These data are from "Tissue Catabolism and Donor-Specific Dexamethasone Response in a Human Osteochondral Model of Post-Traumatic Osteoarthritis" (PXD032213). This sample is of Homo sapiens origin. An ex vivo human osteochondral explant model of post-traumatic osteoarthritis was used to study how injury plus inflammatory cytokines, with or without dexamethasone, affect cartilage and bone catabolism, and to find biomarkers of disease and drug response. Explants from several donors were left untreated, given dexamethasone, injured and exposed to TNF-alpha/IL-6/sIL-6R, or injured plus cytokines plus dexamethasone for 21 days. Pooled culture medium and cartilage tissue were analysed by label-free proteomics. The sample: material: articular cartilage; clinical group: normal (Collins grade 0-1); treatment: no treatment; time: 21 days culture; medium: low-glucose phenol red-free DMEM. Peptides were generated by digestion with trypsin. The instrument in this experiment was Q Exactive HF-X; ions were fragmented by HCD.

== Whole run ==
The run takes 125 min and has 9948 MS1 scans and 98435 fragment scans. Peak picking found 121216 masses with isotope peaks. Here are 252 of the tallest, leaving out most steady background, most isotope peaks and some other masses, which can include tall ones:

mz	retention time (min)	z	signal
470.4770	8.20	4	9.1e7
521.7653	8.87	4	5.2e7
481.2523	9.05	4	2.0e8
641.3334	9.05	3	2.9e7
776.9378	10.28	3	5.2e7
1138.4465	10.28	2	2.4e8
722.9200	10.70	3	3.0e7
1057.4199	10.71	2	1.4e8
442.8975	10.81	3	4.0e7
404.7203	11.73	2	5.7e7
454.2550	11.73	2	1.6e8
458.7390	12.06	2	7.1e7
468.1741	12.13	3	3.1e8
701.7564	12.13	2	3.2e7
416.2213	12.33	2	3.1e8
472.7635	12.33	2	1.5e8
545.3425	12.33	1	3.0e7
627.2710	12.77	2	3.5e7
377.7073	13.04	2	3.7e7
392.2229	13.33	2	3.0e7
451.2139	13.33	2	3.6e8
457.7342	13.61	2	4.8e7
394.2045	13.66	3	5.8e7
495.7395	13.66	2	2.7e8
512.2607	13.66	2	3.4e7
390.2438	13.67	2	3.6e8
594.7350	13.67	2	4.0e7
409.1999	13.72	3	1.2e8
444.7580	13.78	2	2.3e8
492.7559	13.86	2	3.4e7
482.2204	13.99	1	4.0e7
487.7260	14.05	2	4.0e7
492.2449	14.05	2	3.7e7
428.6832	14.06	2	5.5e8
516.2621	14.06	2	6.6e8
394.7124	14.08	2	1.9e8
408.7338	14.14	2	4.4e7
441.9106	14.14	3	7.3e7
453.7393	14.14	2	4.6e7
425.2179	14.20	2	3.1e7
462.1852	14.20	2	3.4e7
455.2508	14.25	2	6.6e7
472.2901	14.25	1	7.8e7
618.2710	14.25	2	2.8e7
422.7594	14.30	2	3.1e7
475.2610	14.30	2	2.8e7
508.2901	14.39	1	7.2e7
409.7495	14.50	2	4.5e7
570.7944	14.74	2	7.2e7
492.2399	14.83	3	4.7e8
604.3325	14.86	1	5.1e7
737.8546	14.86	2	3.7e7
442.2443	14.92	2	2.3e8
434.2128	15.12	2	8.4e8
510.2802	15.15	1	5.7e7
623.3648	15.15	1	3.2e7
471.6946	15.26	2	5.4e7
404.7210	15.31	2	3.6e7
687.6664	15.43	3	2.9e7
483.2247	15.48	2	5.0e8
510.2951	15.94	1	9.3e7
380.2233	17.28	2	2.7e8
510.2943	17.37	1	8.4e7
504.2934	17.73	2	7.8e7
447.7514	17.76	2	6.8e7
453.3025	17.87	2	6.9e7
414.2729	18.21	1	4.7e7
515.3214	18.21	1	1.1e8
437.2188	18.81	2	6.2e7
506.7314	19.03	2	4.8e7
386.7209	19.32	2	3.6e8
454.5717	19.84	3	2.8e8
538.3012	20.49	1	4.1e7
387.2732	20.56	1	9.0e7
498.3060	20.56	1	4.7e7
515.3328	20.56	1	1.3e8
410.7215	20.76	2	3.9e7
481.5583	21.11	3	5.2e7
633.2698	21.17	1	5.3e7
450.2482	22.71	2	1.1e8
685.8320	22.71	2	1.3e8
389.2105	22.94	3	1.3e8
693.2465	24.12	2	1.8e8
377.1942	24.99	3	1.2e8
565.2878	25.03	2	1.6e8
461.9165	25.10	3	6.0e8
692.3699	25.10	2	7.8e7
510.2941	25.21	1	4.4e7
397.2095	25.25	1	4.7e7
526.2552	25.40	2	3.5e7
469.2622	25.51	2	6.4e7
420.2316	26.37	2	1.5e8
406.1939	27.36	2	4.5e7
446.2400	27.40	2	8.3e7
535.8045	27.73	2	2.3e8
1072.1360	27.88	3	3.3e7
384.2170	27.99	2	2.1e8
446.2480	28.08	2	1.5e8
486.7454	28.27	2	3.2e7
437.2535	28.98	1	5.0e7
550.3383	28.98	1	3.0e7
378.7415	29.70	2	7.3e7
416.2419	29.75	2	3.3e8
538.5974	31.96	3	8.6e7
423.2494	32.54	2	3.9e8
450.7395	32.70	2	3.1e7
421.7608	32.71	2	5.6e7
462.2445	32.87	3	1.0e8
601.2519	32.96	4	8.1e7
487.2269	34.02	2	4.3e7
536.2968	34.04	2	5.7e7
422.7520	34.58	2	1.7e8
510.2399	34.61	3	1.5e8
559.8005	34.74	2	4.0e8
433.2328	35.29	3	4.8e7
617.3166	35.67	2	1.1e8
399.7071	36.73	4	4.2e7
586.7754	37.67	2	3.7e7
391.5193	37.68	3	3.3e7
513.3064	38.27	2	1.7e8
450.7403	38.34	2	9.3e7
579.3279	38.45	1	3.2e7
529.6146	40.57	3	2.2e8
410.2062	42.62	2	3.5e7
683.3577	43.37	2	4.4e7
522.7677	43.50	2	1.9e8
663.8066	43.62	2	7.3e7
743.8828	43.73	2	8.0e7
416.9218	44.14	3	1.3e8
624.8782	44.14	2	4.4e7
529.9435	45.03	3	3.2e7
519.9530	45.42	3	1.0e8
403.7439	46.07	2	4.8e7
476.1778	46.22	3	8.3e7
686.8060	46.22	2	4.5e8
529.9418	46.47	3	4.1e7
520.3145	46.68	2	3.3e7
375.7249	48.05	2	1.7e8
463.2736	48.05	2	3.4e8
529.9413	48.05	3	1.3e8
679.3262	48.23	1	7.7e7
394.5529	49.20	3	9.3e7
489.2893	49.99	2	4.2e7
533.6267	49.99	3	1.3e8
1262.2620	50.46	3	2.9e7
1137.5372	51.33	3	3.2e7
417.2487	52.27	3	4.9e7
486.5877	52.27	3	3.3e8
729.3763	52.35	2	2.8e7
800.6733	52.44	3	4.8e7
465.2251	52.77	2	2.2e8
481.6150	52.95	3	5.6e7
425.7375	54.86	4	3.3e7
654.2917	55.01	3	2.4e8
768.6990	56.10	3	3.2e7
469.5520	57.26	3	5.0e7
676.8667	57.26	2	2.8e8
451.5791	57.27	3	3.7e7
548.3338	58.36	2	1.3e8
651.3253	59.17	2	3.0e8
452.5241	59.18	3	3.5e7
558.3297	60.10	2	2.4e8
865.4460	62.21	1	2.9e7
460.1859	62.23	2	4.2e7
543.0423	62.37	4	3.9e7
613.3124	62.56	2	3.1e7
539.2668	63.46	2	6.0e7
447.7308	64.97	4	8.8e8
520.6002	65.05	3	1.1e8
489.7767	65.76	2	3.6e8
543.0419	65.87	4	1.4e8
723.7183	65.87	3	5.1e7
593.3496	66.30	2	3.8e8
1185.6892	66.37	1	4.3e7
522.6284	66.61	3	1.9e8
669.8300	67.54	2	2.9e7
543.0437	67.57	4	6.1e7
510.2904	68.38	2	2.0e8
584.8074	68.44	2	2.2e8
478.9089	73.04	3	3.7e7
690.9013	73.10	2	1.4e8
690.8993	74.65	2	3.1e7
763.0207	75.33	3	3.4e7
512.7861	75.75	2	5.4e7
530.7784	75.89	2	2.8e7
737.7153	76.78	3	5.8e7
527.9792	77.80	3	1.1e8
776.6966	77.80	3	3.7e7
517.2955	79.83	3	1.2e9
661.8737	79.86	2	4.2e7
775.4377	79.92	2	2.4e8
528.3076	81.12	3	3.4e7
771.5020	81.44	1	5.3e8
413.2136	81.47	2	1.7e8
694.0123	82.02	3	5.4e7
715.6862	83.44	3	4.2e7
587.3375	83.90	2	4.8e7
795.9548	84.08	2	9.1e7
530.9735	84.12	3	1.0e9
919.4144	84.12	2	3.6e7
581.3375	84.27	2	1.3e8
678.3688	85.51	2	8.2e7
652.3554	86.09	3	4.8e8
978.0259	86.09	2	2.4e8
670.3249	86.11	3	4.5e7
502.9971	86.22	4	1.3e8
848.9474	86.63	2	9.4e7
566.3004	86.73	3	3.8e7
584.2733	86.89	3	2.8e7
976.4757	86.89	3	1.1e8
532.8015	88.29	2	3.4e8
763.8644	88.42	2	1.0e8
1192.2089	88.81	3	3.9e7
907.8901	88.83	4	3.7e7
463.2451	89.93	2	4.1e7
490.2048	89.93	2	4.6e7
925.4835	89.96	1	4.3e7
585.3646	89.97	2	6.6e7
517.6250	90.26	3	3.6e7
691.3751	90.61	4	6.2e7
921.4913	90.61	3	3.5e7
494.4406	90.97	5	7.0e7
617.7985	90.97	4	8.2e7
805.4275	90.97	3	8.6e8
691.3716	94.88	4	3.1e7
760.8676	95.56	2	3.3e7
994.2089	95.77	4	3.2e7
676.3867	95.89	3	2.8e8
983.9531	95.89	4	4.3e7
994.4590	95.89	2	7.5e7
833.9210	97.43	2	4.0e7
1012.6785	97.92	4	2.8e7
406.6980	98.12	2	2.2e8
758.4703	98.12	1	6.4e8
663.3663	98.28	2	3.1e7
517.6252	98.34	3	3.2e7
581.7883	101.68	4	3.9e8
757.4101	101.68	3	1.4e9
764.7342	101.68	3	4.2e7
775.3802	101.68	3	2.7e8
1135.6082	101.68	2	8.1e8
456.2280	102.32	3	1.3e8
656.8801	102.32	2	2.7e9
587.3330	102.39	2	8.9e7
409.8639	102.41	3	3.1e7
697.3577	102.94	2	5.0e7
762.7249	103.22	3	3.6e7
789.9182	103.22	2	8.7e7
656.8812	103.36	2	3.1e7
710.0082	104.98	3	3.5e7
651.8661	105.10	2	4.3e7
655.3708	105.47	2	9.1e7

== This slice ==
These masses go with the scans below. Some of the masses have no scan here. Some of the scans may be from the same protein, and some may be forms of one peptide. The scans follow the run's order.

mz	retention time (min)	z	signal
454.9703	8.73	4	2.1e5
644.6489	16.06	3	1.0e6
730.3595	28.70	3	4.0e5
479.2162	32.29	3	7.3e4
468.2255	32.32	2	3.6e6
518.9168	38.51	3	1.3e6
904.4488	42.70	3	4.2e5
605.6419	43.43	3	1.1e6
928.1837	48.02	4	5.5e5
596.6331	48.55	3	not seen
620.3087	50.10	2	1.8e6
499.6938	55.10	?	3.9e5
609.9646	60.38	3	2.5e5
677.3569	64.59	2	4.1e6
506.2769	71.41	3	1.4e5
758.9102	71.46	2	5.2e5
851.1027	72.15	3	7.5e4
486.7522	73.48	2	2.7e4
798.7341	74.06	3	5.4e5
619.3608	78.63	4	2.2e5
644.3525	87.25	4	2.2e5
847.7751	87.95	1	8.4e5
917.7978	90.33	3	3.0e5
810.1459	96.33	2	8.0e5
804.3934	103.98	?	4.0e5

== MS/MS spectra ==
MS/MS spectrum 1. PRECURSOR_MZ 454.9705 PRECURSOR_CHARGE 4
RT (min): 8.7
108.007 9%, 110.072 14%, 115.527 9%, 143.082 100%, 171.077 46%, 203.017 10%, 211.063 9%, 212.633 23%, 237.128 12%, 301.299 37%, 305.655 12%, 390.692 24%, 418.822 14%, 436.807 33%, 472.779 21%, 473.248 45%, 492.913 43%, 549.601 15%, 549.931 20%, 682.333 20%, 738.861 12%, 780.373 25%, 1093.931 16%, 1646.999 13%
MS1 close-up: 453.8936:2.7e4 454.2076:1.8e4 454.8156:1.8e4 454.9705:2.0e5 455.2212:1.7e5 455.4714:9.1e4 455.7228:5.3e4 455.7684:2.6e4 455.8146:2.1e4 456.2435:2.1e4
Possible peptides:
#1 GP(ox)P(ox)GP(ox)P(ox)GKDGLP(ox)GHP(ox)GQR	40%
Peaks accounted for: 110.072 (imm. H), 143.082 (a2), 171.077 (b2), 237.128 (y4²⁺), 305.655 (y5²⁺), 390.692 (y7²⁺), 473.248 (y4), 492.913 (y14³⁺), 549.601 (y16³⁺), 549.931 (y16³⁺ 13C), 682.333 (y13²⁺), 738.861 (y14²⁺), 780.373 (y7)

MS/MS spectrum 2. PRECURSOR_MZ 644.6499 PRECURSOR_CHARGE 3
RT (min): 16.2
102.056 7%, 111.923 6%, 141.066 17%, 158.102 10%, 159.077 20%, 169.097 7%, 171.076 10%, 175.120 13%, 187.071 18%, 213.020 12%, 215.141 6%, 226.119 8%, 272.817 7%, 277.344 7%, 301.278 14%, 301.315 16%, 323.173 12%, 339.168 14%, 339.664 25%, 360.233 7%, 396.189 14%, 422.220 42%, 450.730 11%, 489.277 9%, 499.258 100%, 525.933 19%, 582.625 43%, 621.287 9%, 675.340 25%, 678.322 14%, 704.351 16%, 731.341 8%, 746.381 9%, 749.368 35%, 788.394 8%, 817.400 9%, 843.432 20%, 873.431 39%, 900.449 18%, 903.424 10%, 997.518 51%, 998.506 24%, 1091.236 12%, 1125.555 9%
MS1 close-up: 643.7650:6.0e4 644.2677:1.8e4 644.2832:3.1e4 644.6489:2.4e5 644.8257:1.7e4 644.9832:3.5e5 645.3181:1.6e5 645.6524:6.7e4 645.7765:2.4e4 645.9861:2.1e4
Possible peptides:
#1 GEP(ox)GPAGPQGAPGPAGEEGKR	70%
Peaks accounted for: 102.056 (imm. E), 159.077 (a2), 169.097 (PA internal), 171.076 (P(ox)G internal), 175.120 (y1), 187.071 (b2), 226.119 (PQ internal), 323.173 (PAGP internal), 339.168 (P(ox)GPA internal), 360.233 (y3), 396.189 (P(ox)GPAG internal), 422.220 (y8²⁺), 450.730 (y9²⁺), 489.277 (y4), 499.258 (y10²⁺), 582.625 (y19³⁺), 675.340 (y6), 704.351 (y15²⁺), 746.381 (y7), 788.394 (y17²⁺), 843.432 (y8), 873.431 (y19²⁺), 900.449 (y9), 997.518 (y10), 1125.555 (y12)

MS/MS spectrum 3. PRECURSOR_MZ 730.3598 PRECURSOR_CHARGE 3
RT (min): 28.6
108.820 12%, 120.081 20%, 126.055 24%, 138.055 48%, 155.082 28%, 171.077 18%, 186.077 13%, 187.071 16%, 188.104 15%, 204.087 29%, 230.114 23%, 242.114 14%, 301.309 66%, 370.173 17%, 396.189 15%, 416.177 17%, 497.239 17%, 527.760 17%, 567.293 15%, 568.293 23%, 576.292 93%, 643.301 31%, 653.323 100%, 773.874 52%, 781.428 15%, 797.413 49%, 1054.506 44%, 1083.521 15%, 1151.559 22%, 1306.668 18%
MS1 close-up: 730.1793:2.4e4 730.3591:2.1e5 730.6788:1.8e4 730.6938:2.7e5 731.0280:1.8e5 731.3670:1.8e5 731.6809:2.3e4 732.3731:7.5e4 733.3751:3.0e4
Possible peptides:
#1 GETGAVGAP(ox)GAPGPP(ox)GSP(ox)GPAGPTGK	35%
Peaks accounted for: 155.082 (PG internal), 171.077 (P(ox)G internal), 187.071 (b2), 230.114 (TGA internal), 242.114 (GAP(ox) internal), 396.189 (P(ox)GAPG internal), 416.177 (b5), 497.239 (b6-H2O), 527.760 (y12²⁺), 576.292 (y13²⁺), 643.301 (b8), 653.323 (y15²⁺), 773.874 (y18²⁺), 797.413 (y9), 1054.506 (y12), 1151.559 (y13)

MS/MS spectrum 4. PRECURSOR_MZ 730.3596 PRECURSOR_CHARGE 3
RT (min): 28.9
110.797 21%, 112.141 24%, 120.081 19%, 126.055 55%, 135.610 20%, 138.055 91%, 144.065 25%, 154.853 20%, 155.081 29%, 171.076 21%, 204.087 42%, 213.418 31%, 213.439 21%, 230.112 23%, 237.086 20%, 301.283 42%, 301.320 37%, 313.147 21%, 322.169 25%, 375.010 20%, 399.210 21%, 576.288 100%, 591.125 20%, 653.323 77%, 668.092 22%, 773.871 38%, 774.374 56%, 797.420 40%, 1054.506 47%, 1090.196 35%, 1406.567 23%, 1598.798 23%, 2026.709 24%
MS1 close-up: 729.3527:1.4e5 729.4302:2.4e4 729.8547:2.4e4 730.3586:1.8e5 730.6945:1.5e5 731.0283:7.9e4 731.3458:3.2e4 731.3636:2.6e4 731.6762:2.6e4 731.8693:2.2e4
Possible peptides:
#1 GETGAVGAP(ox)GAPGPP(ox)GSP(ox)GPAGPTGK	30%
Peaks accounted for: 230.112 (TGA internal), 313.147 (AP(ox)GA internal), 399.210 (y9²⁺), 576.288 (y13²⁺), 653.323 (y15²⁺), 773.871 (y18²⁺), 774.374 (y18²⁺ 13C), 797.420 (y9), 1054.506 (y12)

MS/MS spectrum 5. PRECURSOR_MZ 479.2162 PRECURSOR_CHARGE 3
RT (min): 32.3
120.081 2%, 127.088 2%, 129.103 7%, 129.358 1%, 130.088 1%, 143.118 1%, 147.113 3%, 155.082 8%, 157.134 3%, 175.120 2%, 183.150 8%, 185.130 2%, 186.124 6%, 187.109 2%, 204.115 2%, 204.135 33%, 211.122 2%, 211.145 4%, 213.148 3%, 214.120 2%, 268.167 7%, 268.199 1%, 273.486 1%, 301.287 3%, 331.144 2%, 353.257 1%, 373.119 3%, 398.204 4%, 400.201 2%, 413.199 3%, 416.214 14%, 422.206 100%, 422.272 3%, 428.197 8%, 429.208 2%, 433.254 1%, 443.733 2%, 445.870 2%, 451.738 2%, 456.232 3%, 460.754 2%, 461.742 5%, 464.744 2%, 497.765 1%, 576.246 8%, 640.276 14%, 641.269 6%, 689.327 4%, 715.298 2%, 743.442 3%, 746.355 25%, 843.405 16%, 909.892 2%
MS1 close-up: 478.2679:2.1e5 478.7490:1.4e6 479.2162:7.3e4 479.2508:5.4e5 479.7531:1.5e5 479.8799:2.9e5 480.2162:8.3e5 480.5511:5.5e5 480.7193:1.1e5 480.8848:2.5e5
Possible peptides: not identified

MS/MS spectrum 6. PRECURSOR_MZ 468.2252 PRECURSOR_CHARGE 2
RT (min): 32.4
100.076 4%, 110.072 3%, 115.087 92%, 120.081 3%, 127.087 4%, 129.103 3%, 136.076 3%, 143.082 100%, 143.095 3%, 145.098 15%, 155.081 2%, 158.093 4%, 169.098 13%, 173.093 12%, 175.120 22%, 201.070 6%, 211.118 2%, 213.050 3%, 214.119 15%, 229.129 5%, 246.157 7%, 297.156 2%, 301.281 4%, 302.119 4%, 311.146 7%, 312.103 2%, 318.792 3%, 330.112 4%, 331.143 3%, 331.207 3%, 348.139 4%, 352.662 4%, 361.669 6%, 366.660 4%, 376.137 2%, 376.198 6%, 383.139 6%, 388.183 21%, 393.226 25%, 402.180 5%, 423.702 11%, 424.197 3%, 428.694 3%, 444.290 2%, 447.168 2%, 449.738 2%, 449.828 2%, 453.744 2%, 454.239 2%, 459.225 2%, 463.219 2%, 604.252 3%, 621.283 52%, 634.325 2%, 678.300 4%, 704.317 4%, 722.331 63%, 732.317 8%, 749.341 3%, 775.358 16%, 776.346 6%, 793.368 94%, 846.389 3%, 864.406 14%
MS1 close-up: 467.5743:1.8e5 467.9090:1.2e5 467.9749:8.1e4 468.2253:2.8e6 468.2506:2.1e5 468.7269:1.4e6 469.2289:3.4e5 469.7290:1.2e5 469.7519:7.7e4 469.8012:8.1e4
Possible peptides:
#1 AAAE(-h2o)YLC(cam)R	85%
Peaks accounted for: 115.087 (a2), 136.076 (imm. Y), 143.082 (b2), 158.093 (y1-NH3), 175.120 (y1), 214.119 (b3), 352.662 (y5-H2O²⁺), 361.669 (y5²⁺), 388.183 (y6-H2O²⁺), 423.702 (y7-H2O²⁺), 424.197 (y7-NH3²⁺), 459.225 (parent-H2O²⁺), 704.317 (y5-H2O), 722.331 (y5), 775.358 (y6-H2O), 776.346 (y6-NH3), 793.368 (y6), 846.389 (y7-H2O), 864.406 (y7)

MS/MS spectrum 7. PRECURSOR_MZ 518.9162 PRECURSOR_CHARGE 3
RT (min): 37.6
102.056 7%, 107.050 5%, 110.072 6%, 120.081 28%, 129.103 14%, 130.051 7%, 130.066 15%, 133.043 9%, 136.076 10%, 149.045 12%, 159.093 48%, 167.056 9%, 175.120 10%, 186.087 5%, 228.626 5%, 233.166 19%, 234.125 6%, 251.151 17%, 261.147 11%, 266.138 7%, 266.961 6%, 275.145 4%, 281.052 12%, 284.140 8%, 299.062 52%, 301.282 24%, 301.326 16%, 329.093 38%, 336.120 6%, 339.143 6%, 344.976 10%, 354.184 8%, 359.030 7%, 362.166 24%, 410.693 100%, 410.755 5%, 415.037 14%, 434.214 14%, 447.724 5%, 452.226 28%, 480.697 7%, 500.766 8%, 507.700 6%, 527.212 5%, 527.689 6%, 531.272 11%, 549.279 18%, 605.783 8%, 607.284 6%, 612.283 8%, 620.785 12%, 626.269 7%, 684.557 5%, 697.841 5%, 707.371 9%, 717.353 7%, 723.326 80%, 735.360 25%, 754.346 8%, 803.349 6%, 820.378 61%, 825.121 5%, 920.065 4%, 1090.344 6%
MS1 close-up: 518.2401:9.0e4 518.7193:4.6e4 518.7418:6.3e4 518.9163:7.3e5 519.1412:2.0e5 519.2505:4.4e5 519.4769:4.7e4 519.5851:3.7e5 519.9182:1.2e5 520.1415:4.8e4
Possible peptides:
#1 LHGGSPWPPC(cam)QYR	99%
Peaks accounted for: 110.072 (imm. H), 133.043 (imm. C(cam)), 136.076 (imm. Y), 159.093 (imm. W), 175.120 (y1), 251.151 (b2), 266.138 (b6-H2O²⁺), 275.145 (b6²⁺), 284.140 (PW internal), 339.143 (HGGS internal), 362.166 (y5²⁺), 410.693 (y6²⁺), 434.214 (b5-H2O), 452.226 (b5), 531.272 (b6-H2O), 549.279 (b6), 626.269 (y4), 717.353 (b7-H2O), 723.326 (y5), 735.360 (b7), 803.349 (y6-NH3), 820.378 (y6)

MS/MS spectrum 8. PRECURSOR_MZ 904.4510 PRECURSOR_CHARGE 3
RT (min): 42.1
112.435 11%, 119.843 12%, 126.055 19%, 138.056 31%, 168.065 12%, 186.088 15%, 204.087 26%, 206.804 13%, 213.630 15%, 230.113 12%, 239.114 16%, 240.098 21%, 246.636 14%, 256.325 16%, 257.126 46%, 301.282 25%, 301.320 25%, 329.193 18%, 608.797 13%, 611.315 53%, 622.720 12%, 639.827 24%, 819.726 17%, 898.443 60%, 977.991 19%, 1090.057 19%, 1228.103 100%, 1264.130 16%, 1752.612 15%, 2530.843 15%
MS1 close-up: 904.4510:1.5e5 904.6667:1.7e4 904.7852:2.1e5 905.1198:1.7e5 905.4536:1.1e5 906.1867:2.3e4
Possible peptides:
#1 QGAP(ox)GASGDRGPP(ox)GPVGPP(ox)GLTGPAGEPGR	25%
Peaks accounted for: 186.088 (b2), 239.114 (b3-H2O), 240.098 (b3-NH3), 257.126 (b3), 329.193 (y3), 611.315 (y13²⁺), 639.827 (y14²⁺), 898.443 (parent-H2O³⁺), 1228.103 (y27²⁺)

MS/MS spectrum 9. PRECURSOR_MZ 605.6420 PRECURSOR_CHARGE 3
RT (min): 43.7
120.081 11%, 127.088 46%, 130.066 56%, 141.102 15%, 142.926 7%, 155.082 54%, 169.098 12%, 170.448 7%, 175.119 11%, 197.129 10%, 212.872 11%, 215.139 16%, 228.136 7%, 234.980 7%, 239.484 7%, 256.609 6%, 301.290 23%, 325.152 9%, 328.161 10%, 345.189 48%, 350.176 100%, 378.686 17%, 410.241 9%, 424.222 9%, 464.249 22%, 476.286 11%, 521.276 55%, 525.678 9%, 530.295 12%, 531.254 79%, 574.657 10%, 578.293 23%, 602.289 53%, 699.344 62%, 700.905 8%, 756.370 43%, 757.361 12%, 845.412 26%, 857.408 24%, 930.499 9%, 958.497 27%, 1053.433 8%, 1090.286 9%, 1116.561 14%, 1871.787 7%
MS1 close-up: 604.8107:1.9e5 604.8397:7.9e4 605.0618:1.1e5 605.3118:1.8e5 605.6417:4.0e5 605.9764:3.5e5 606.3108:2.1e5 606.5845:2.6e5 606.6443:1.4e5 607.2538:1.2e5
Possible peptides:
#1 GPP(ox)GPVGPP(ox)GLTGPAGEP(ox)GR	70%
Peaks accounted for: 127.088 (a2), 141.102 (PA-CO internal), 155.082 (b2), 169.098 (PA internal), 175.119 (y1), 197.129 (PV internal), 215.139 (LT internal), 325.152 (b4), 328.161 (y3-NH3), 345.189 (y3), 350.176 (y7²⁺), 378.686 (y8²⁺), 424.222 (P(ox)GPVG internal), 464.249 (PP(ox)GPV internal), 521.276 (b6), 531.254 (y5), 578.293 (b7), 602.289 (y6), 699.344 (y7), 756.370 (y8), 845.412 (b10), 857.408 (y9), 958.497 (b11), 1116.561 (b13)

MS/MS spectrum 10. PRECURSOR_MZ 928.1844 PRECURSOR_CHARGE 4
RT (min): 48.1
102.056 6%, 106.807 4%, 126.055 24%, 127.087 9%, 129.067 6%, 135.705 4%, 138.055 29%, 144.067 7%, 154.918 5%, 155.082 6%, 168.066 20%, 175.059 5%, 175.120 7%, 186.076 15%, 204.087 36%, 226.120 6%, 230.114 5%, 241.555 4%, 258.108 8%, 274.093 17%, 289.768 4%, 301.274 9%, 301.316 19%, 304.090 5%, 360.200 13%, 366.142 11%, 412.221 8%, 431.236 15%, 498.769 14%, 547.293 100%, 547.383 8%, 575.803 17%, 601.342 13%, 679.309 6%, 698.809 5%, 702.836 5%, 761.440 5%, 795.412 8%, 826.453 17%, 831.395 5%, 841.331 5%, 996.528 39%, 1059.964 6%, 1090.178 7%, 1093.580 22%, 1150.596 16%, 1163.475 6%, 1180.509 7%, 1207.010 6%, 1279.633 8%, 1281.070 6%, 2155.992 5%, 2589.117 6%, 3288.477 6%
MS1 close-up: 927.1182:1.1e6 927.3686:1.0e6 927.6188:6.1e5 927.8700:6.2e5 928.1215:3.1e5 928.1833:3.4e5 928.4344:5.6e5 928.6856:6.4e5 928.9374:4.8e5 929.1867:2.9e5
Possible peptides:
#1 AGEP(ox)GLQGPAGPP(ox)GEKGEP(ox)GDDGPSGAEGPP(ox)GPQGLAGQR	30%
Peaks accounted for: 102.056 (imm. E), 127.087 (GP-CO internal), 129.067 (b2), 155.082 (GP internal), 175.120 (y1), 226.120 (PQ internal), 230.114 (a3), 258.108 (b3), 360.200 (y3), 412.221 (P(ox)GLQ internal), 431.236 (y4), 498.769 (y10²⁺), 547.293 (y11²⁺), 575.803 (y12²⁺), 601.342 (y6), 826.453 (y8), 831.395 (b18²⁺), 996.528 (y10), 1059.964 (b23²⁺), 1093.580 (y11), 1150.596 (y12), 1180.509 (b26²⁺), 1279.633 (y13)

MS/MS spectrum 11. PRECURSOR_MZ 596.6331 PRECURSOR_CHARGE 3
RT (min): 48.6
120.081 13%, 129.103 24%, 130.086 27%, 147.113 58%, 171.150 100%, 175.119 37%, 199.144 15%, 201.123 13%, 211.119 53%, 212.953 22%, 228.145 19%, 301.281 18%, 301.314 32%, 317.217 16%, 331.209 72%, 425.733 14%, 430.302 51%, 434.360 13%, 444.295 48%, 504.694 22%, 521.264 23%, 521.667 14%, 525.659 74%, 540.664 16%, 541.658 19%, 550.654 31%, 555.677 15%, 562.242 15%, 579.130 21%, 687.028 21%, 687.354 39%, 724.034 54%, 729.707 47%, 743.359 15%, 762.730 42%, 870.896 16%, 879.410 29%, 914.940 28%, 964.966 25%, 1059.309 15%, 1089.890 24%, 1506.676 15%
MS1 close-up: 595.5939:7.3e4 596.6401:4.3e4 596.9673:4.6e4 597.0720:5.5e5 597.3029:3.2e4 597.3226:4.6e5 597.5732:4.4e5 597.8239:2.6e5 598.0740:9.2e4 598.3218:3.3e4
Possible peptides: unassigned

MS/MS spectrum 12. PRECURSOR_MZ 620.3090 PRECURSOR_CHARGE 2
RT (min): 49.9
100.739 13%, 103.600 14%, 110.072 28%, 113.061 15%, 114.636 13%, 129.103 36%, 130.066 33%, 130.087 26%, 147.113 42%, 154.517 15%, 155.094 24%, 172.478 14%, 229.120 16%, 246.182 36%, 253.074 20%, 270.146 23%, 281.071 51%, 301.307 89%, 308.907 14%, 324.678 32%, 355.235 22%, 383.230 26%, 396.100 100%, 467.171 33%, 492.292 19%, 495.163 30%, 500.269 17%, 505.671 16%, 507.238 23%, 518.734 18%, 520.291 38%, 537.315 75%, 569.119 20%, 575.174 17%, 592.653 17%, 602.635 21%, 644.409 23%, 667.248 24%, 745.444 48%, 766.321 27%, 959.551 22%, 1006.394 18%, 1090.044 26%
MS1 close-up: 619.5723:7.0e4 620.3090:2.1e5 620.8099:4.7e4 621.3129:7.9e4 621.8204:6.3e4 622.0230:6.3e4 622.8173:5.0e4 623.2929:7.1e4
Possible peptides:
#1 C(pyrocam)HDVTAVVEVK	75%
Peaks accounted for: 110.072 (imm. H), 129.103 (y1-H2O), 130.087 (y1-NH3), 147.113 (y1), 246.182 (y2), 253.074 (a2), 281.071 (b2), 396.100 (b3), 467.171 (a4), 495.163 (b4), 644.409 (y6), 667.248 (b6), 745.444 (y7), 766.321 (b7), 959.551 (y9)

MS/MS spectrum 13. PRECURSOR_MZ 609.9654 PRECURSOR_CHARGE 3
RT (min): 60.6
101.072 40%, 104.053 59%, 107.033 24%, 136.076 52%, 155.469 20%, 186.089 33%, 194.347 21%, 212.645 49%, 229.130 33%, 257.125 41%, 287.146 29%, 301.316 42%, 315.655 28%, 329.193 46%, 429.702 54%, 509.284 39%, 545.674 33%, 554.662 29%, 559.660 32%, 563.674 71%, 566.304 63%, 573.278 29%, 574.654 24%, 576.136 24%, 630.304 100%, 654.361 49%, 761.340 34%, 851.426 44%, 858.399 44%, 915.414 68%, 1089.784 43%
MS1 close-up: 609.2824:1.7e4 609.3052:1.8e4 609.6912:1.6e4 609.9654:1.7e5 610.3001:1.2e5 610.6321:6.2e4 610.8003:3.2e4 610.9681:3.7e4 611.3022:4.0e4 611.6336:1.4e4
Possible peptides:
#1 AGGAQLGVMQGPMGPM(ox)GPR	99%
Peaks accounted for: 101.072 (a2), 104.053 (imm. M), 186.089 (b3), 229.130 (a4), 257.125 (b4), 287.146 (y5²⁺), 315.655 (y6²⁺), 329.193 (y3), 429.702 (y8²⁺), 509.284 (y5-CH4SO), 566.304 (y6-CH4SO), 573.278 (y5), 630.304 (y6), 654.361 (b8), 761.340 (y7), 851.426 (y9-CH4SO), 858.399 (y8), 915.414 (y9)

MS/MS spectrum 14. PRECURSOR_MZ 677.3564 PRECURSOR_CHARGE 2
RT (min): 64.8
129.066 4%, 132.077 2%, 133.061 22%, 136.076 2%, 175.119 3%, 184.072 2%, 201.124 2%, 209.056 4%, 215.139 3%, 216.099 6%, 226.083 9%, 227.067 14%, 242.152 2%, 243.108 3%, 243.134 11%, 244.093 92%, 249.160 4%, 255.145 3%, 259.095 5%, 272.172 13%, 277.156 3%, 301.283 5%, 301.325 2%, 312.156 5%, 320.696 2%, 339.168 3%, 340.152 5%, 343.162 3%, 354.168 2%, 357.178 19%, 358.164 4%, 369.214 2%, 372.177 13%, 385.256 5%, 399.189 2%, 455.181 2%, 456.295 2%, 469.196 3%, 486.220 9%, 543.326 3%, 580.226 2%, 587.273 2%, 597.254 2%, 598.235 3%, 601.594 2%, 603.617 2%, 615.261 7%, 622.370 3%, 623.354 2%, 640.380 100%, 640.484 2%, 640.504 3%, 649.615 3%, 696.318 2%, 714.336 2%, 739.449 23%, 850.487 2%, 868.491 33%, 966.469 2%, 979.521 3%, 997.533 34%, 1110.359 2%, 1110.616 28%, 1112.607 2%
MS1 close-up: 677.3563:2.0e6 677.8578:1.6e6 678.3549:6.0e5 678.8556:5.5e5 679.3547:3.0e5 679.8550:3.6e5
Possible peptides:
#1 QVEEELTHLQK	90%
Peaks accounted for: 339.168 (b3-H2O), 340.152 (b3-NH3), 354.168 (EEL-H2O internal), 357.178 (b3), 358.164 (VEE internal), 372.177 (EEL internal), 469.196 (b4-NH3), 486.220 (b4), 587.273 (a5), 597.254 (b5-H2O), 598.235 (b5-NH3), 615.261 (b5), 739.449 (y6), 850.487 (y7-H2O), 868.491 (y7), 979.521 (y8-H2O), 997.533 (y8)
Likely co-fragmented peptide: NQLEEVPSALPR (2+, m/z 676.86): 175.119 (y1), 243.108 (b2), 272.172 (y2), 385.256 (y3), 456.295 (y4), 543.326 (y5), 640.380 (y6), 1110.616 (y10)

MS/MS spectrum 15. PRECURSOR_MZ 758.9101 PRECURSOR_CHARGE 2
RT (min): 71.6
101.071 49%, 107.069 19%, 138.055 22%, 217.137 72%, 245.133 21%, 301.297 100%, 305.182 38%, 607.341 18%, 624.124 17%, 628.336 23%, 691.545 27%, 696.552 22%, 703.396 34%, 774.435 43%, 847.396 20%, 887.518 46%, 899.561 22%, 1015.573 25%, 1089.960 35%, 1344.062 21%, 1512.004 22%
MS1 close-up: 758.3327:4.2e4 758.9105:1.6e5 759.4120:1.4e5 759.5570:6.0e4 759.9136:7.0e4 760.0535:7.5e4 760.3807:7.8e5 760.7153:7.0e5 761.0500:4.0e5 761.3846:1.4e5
Possible peptides:
#1 MLQEQLAEVAVSAK	90%
Peaks accounted for: 101.071 (imm. Q), 217.137 (a2), 245.133 (b2), 305.182 (y3), 628.336 (y12-NH3²⁺), 703.396 (y7), 774.435 (y8), 887.518 (y9), 1015.573 (y10)

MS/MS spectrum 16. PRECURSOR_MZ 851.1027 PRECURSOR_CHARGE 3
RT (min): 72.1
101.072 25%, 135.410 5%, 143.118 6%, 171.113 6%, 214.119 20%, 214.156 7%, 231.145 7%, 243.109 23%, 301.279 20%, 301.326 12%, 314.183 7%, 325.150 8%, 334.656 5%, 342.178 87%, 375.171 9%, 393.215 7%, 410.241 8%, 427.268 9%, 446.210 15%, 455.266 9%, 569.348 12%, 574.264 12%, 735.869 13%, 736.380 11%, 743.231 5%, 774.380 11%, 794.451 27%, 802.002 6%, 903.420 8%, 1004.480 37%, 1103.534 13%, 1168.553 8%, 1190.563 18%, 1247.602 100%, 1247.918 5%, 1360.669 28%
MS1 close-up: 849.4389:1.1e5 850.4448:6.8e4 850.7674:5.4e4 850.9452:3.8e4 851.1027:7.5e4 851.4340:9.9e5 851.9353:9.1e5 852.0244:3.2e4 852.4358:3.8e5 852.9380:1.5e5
Possible peptides: none found

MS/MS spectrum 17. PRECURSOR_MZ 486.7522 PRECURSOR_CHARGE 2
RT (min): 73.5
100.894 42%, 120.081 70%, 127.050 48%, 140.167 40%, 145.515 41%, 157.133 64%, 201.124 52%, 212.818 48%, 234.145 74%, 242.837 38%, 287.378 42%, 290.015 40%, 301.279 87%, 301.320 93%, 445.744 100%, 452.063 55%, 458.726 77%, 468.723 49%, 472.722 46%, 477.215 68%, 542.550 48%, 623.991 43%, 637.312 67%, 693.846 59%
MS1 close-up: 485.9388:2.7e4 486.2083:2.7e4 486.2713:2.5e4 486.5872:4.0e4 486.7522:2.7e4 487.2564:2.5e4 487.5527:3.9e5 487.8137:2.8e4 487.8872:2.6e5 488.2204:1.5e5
Possible peptides: none found

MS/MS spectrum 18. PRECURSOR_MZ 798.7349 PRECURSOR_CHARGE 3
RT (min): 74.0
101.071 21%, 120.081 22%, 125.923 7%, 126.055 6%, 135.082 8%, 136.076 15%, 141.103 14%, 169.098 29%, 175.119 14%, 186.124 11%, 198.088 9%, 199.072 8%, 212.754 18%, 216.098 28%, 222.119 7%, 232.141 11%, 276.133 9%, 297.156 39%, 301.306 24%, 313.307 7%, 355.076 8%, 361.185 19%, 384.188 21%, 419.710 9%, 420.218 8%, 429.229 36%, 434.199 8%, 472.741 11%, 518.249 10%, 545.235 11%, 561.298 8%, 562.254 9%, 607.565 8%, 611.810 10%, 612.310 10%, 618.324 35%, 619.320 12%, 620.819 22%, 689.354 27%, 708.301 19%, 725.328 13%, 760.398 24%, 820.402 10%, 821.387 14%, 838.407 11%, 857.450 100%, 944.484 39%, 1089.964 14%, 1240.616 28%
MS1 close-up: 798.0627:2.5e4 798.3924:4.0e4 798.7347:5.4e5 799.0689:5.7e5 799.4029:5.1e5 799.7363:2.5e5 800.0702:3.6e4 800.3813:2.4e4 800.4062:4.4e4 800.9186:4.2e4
Possible peptides:
#1 QSAFQYLQSTPAQSPAAGTVQGR isolated at M+1	85%
Peaks accounted for: 101.071 (a1), 120.081 (imm. F), 136.076 (imm. Y), 175.119 (y1), 198.088 (b2-H2O), 199.072 (b2-NH3), 216.098 (b2), 232.141 (y2), 297.156 (PAQ internal), 384.188 (PAQS internal), 420.218 (y9-NH3²⁺), 434.199 (b4), 545.235 (b5-NH3), 562.254 (b5), 611.810 (y13-NH3²⁺), 612.310 (y13-NH3²⁺ 13C), 708.301 (b6-NH3), 725.328 (b6), 820.402 (b7-H2O), 821.387 (b7-NH3), 838.407 (b7)

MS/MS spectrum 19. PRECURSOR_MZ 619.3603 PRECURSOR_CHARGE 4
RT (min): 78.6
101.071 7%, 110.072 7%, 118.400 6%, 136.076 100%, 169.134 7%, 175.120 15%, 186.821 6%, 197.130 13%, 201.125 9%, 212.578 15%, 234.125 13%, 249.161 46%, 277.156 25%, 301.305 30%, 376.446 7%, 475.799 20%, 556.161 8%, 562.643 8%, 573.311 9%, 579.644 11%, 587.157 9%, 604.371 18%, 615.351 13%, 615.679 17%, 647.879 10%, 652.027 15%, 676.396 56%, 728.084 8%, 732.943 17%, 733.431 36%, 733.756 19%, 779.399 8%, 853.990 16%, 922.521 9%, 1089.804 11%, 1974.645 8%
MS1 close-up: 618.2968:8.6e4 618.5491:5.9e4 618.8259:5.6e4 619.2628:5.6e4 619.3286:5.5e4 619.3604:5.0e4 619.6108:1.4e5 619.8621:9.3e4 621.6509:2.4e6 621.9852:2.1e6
Possible peptides:
#1 YLLLQHNQLGSSGLPAGALRPLR	90%
Peaks accounted for: 101.071 (imm. Q), 110.072 (imm. H), 136.076 (imm. Y), 175.120 (y1), 249.161 (a2), 277.156 (b2), 475.799 (y9²⁺), 604.371 (y12²⁺), 615.351 (y18³⁺), 647.879 (y13²⁺), 676.396 (y14²⁺), 732.943 (y15²⁺), 733.431 (y21³⁺), 853.990 (y17²⁺), 922.521 (y18²⁺)

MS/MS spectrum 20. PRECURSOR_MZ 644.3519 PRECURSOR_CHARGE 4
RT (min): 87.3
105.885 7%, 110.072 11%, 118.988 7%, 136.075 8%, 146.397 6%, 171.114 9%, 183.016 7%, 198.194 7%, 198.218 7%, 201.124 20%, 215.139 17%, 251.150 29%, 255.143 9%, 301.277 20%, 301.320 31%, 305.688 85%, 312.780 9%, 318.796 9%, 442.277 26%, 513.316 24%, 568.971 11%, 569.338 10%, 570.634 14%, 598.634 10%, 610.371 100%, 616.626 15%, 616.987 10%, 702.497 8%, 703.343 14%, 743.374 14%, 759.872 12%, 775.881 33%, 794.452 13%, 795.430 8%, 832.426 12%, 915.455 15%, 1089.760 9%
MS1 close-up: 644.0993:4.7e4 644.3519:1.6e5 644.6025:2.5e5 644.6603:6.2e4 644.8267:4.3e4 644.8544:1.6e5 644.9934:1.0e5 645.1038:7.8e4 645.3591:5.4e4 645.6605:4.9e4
Possible peptides:
#1 LHSLEYLDLSHNQLTTVPAGLPR	90%
Peaks accounted for: 110.072 (imm. H), 136.075 (imm. Y), 171.114 (GL internal), 201.124 (SL internal), 215.139 (LT internal), 251.150 (b2), 255.143 (y2-NH3), 305.688 (y6²⁺), 442.277 (y4), 513.316 (y5), 610.371 (y6), 703.343 (b12-NH3²⁺), 743.374 (b6), 775.881 (b13²⁺), 832.426 (b14²⁺)

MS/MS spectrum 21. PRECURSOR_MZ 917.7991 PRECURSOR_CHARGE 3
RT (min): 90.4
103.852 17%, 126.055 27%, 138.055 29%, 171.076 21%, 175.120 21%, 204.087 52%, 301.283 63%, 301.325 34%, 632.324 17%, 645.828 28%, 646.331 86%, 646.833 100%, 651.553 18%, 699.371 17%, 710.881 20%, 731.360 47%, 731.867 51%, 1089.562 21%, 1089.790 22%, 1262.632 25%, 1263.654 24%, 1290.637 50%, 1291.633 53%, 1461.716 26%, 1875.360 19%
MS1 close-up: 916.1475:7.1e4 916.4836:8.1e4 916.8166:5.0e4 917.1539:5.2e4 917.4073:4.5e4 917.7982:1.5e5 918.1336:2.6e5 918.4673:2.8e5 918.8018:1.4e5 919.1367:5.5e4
Possible peptides:
#1 GP(ox)P(ox)GRP(ox)GLPGADGLP(ox)GPP(ox)GTM(ox)LMLPFR	20%
#2 GP(ox)P(ox)GRP(ox)GLPGADGLP(ox)GP(ox)P(ox)GTMLMLPFR	5%
#3 GP(ox)P(ox)GRP(ox)GLPGADGLP(ox)GPPGTM(ox)LM(ox)LPFR	5%
Peaks accounted for, taking the likeliest candidate: 171.076 (b2), 175.120 (y1), 645.828 (b14²⁺), 646.331 (y11²⁺), 646.833 (y11²⁺ 13C), 731.360 (y13²⁺), 731.867 (y13²⁺ 13C), 1290.637 (b14), 1291.633 (y11), 1461.716 (y13)

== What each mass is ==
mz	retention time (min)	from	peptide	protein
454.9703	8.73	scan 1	GP(ox)P(ox)GP(ox)P(ox)GKDGLP(ox)GHP(ox)GQR (only a guess)	COL11A1 (or a close relative), if the peptide is right
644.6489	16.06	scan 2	GEP(ox)GPAGPQGAPGPAGEEGKR (uncertain)	COL2A1, if the peptide is right
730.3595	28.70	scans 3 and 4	GETGAVGAP(ox)GAPGPP(ox)GSP(ox)GPAGPTGK (only a guess)	COL2A1, if the peptide is right
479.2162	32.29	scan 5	no label	-
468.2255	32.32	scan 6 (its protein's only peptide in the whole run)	AAAE(-h2o)YLC(cam)R	TFAP2E (rests on one peptide)
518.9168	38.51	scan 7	LHGGSPWPPC(cam)QYR	ANG
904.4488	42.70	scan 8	QGAP(ox)GASGDRGPP(ox)GPVGPP(ox)GLTGPAGEPGR (only a guess)	COL2A1, if the peptide is right
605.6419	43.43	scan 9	GPP(ox)GPVGPP(ox)GLTGPAGEP(ox)GR (uncertain)	COL2A1, if the peptide is right
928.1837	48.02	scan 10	AGEP(ox)GLQGPAGPP(ox)GEKGEP(ox)GDDGPSGAEGPP(ox)GPQGLAGQR (only a guess)	COL2A1, if the peptide is right
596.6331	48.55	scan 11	no label	-
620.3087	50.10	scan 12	C(pyrocam)HDVTAVVEVK (uncertain)	FRZB, if the peptide is right
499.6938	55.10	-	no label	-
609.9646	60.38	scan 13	AGGAQLGVMQGPMGPM(ox)GPR	COL2A1
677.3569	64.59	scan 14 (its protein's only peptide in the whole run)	QVEEELTHLQK	TPM4 (rests on one peptide)
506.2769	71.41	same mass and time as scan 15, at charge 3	MLQEQLAEVAVSAK	COL9A2
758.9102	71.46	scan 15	MLQEQLAEVAVSAK	COL9A2
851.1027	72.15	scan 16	no label	-
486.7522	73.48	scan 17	no label	-
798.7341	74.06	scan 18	QSAFQYLQSTPAQSPAAGTVQGR isolated at M+1	CILP
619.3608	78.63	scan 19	YLLLQHNQLGSSGLPAGALRPLR	PODNL1
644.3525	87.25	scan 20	LHSLEYLDLSHNQLTTVPAGLPR	PODNL1
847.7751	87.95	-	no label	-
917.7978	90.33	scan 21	GP(ox)P(ox)GRP(ox)GLPGADGLP(ox)GPP(ox)GTM(ox)LMLPFR (only a guess)	COL11A1 (or a close relative), if the peptide is right
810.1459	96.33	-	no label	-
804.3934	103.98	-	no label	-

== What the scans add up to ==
- Scans 19 and 20: 2 peptides of Podocan-like protein 1 (PODNL1, Q6PEZ8). These scans cover residues 265-287 and 315-337 of its 512 residues.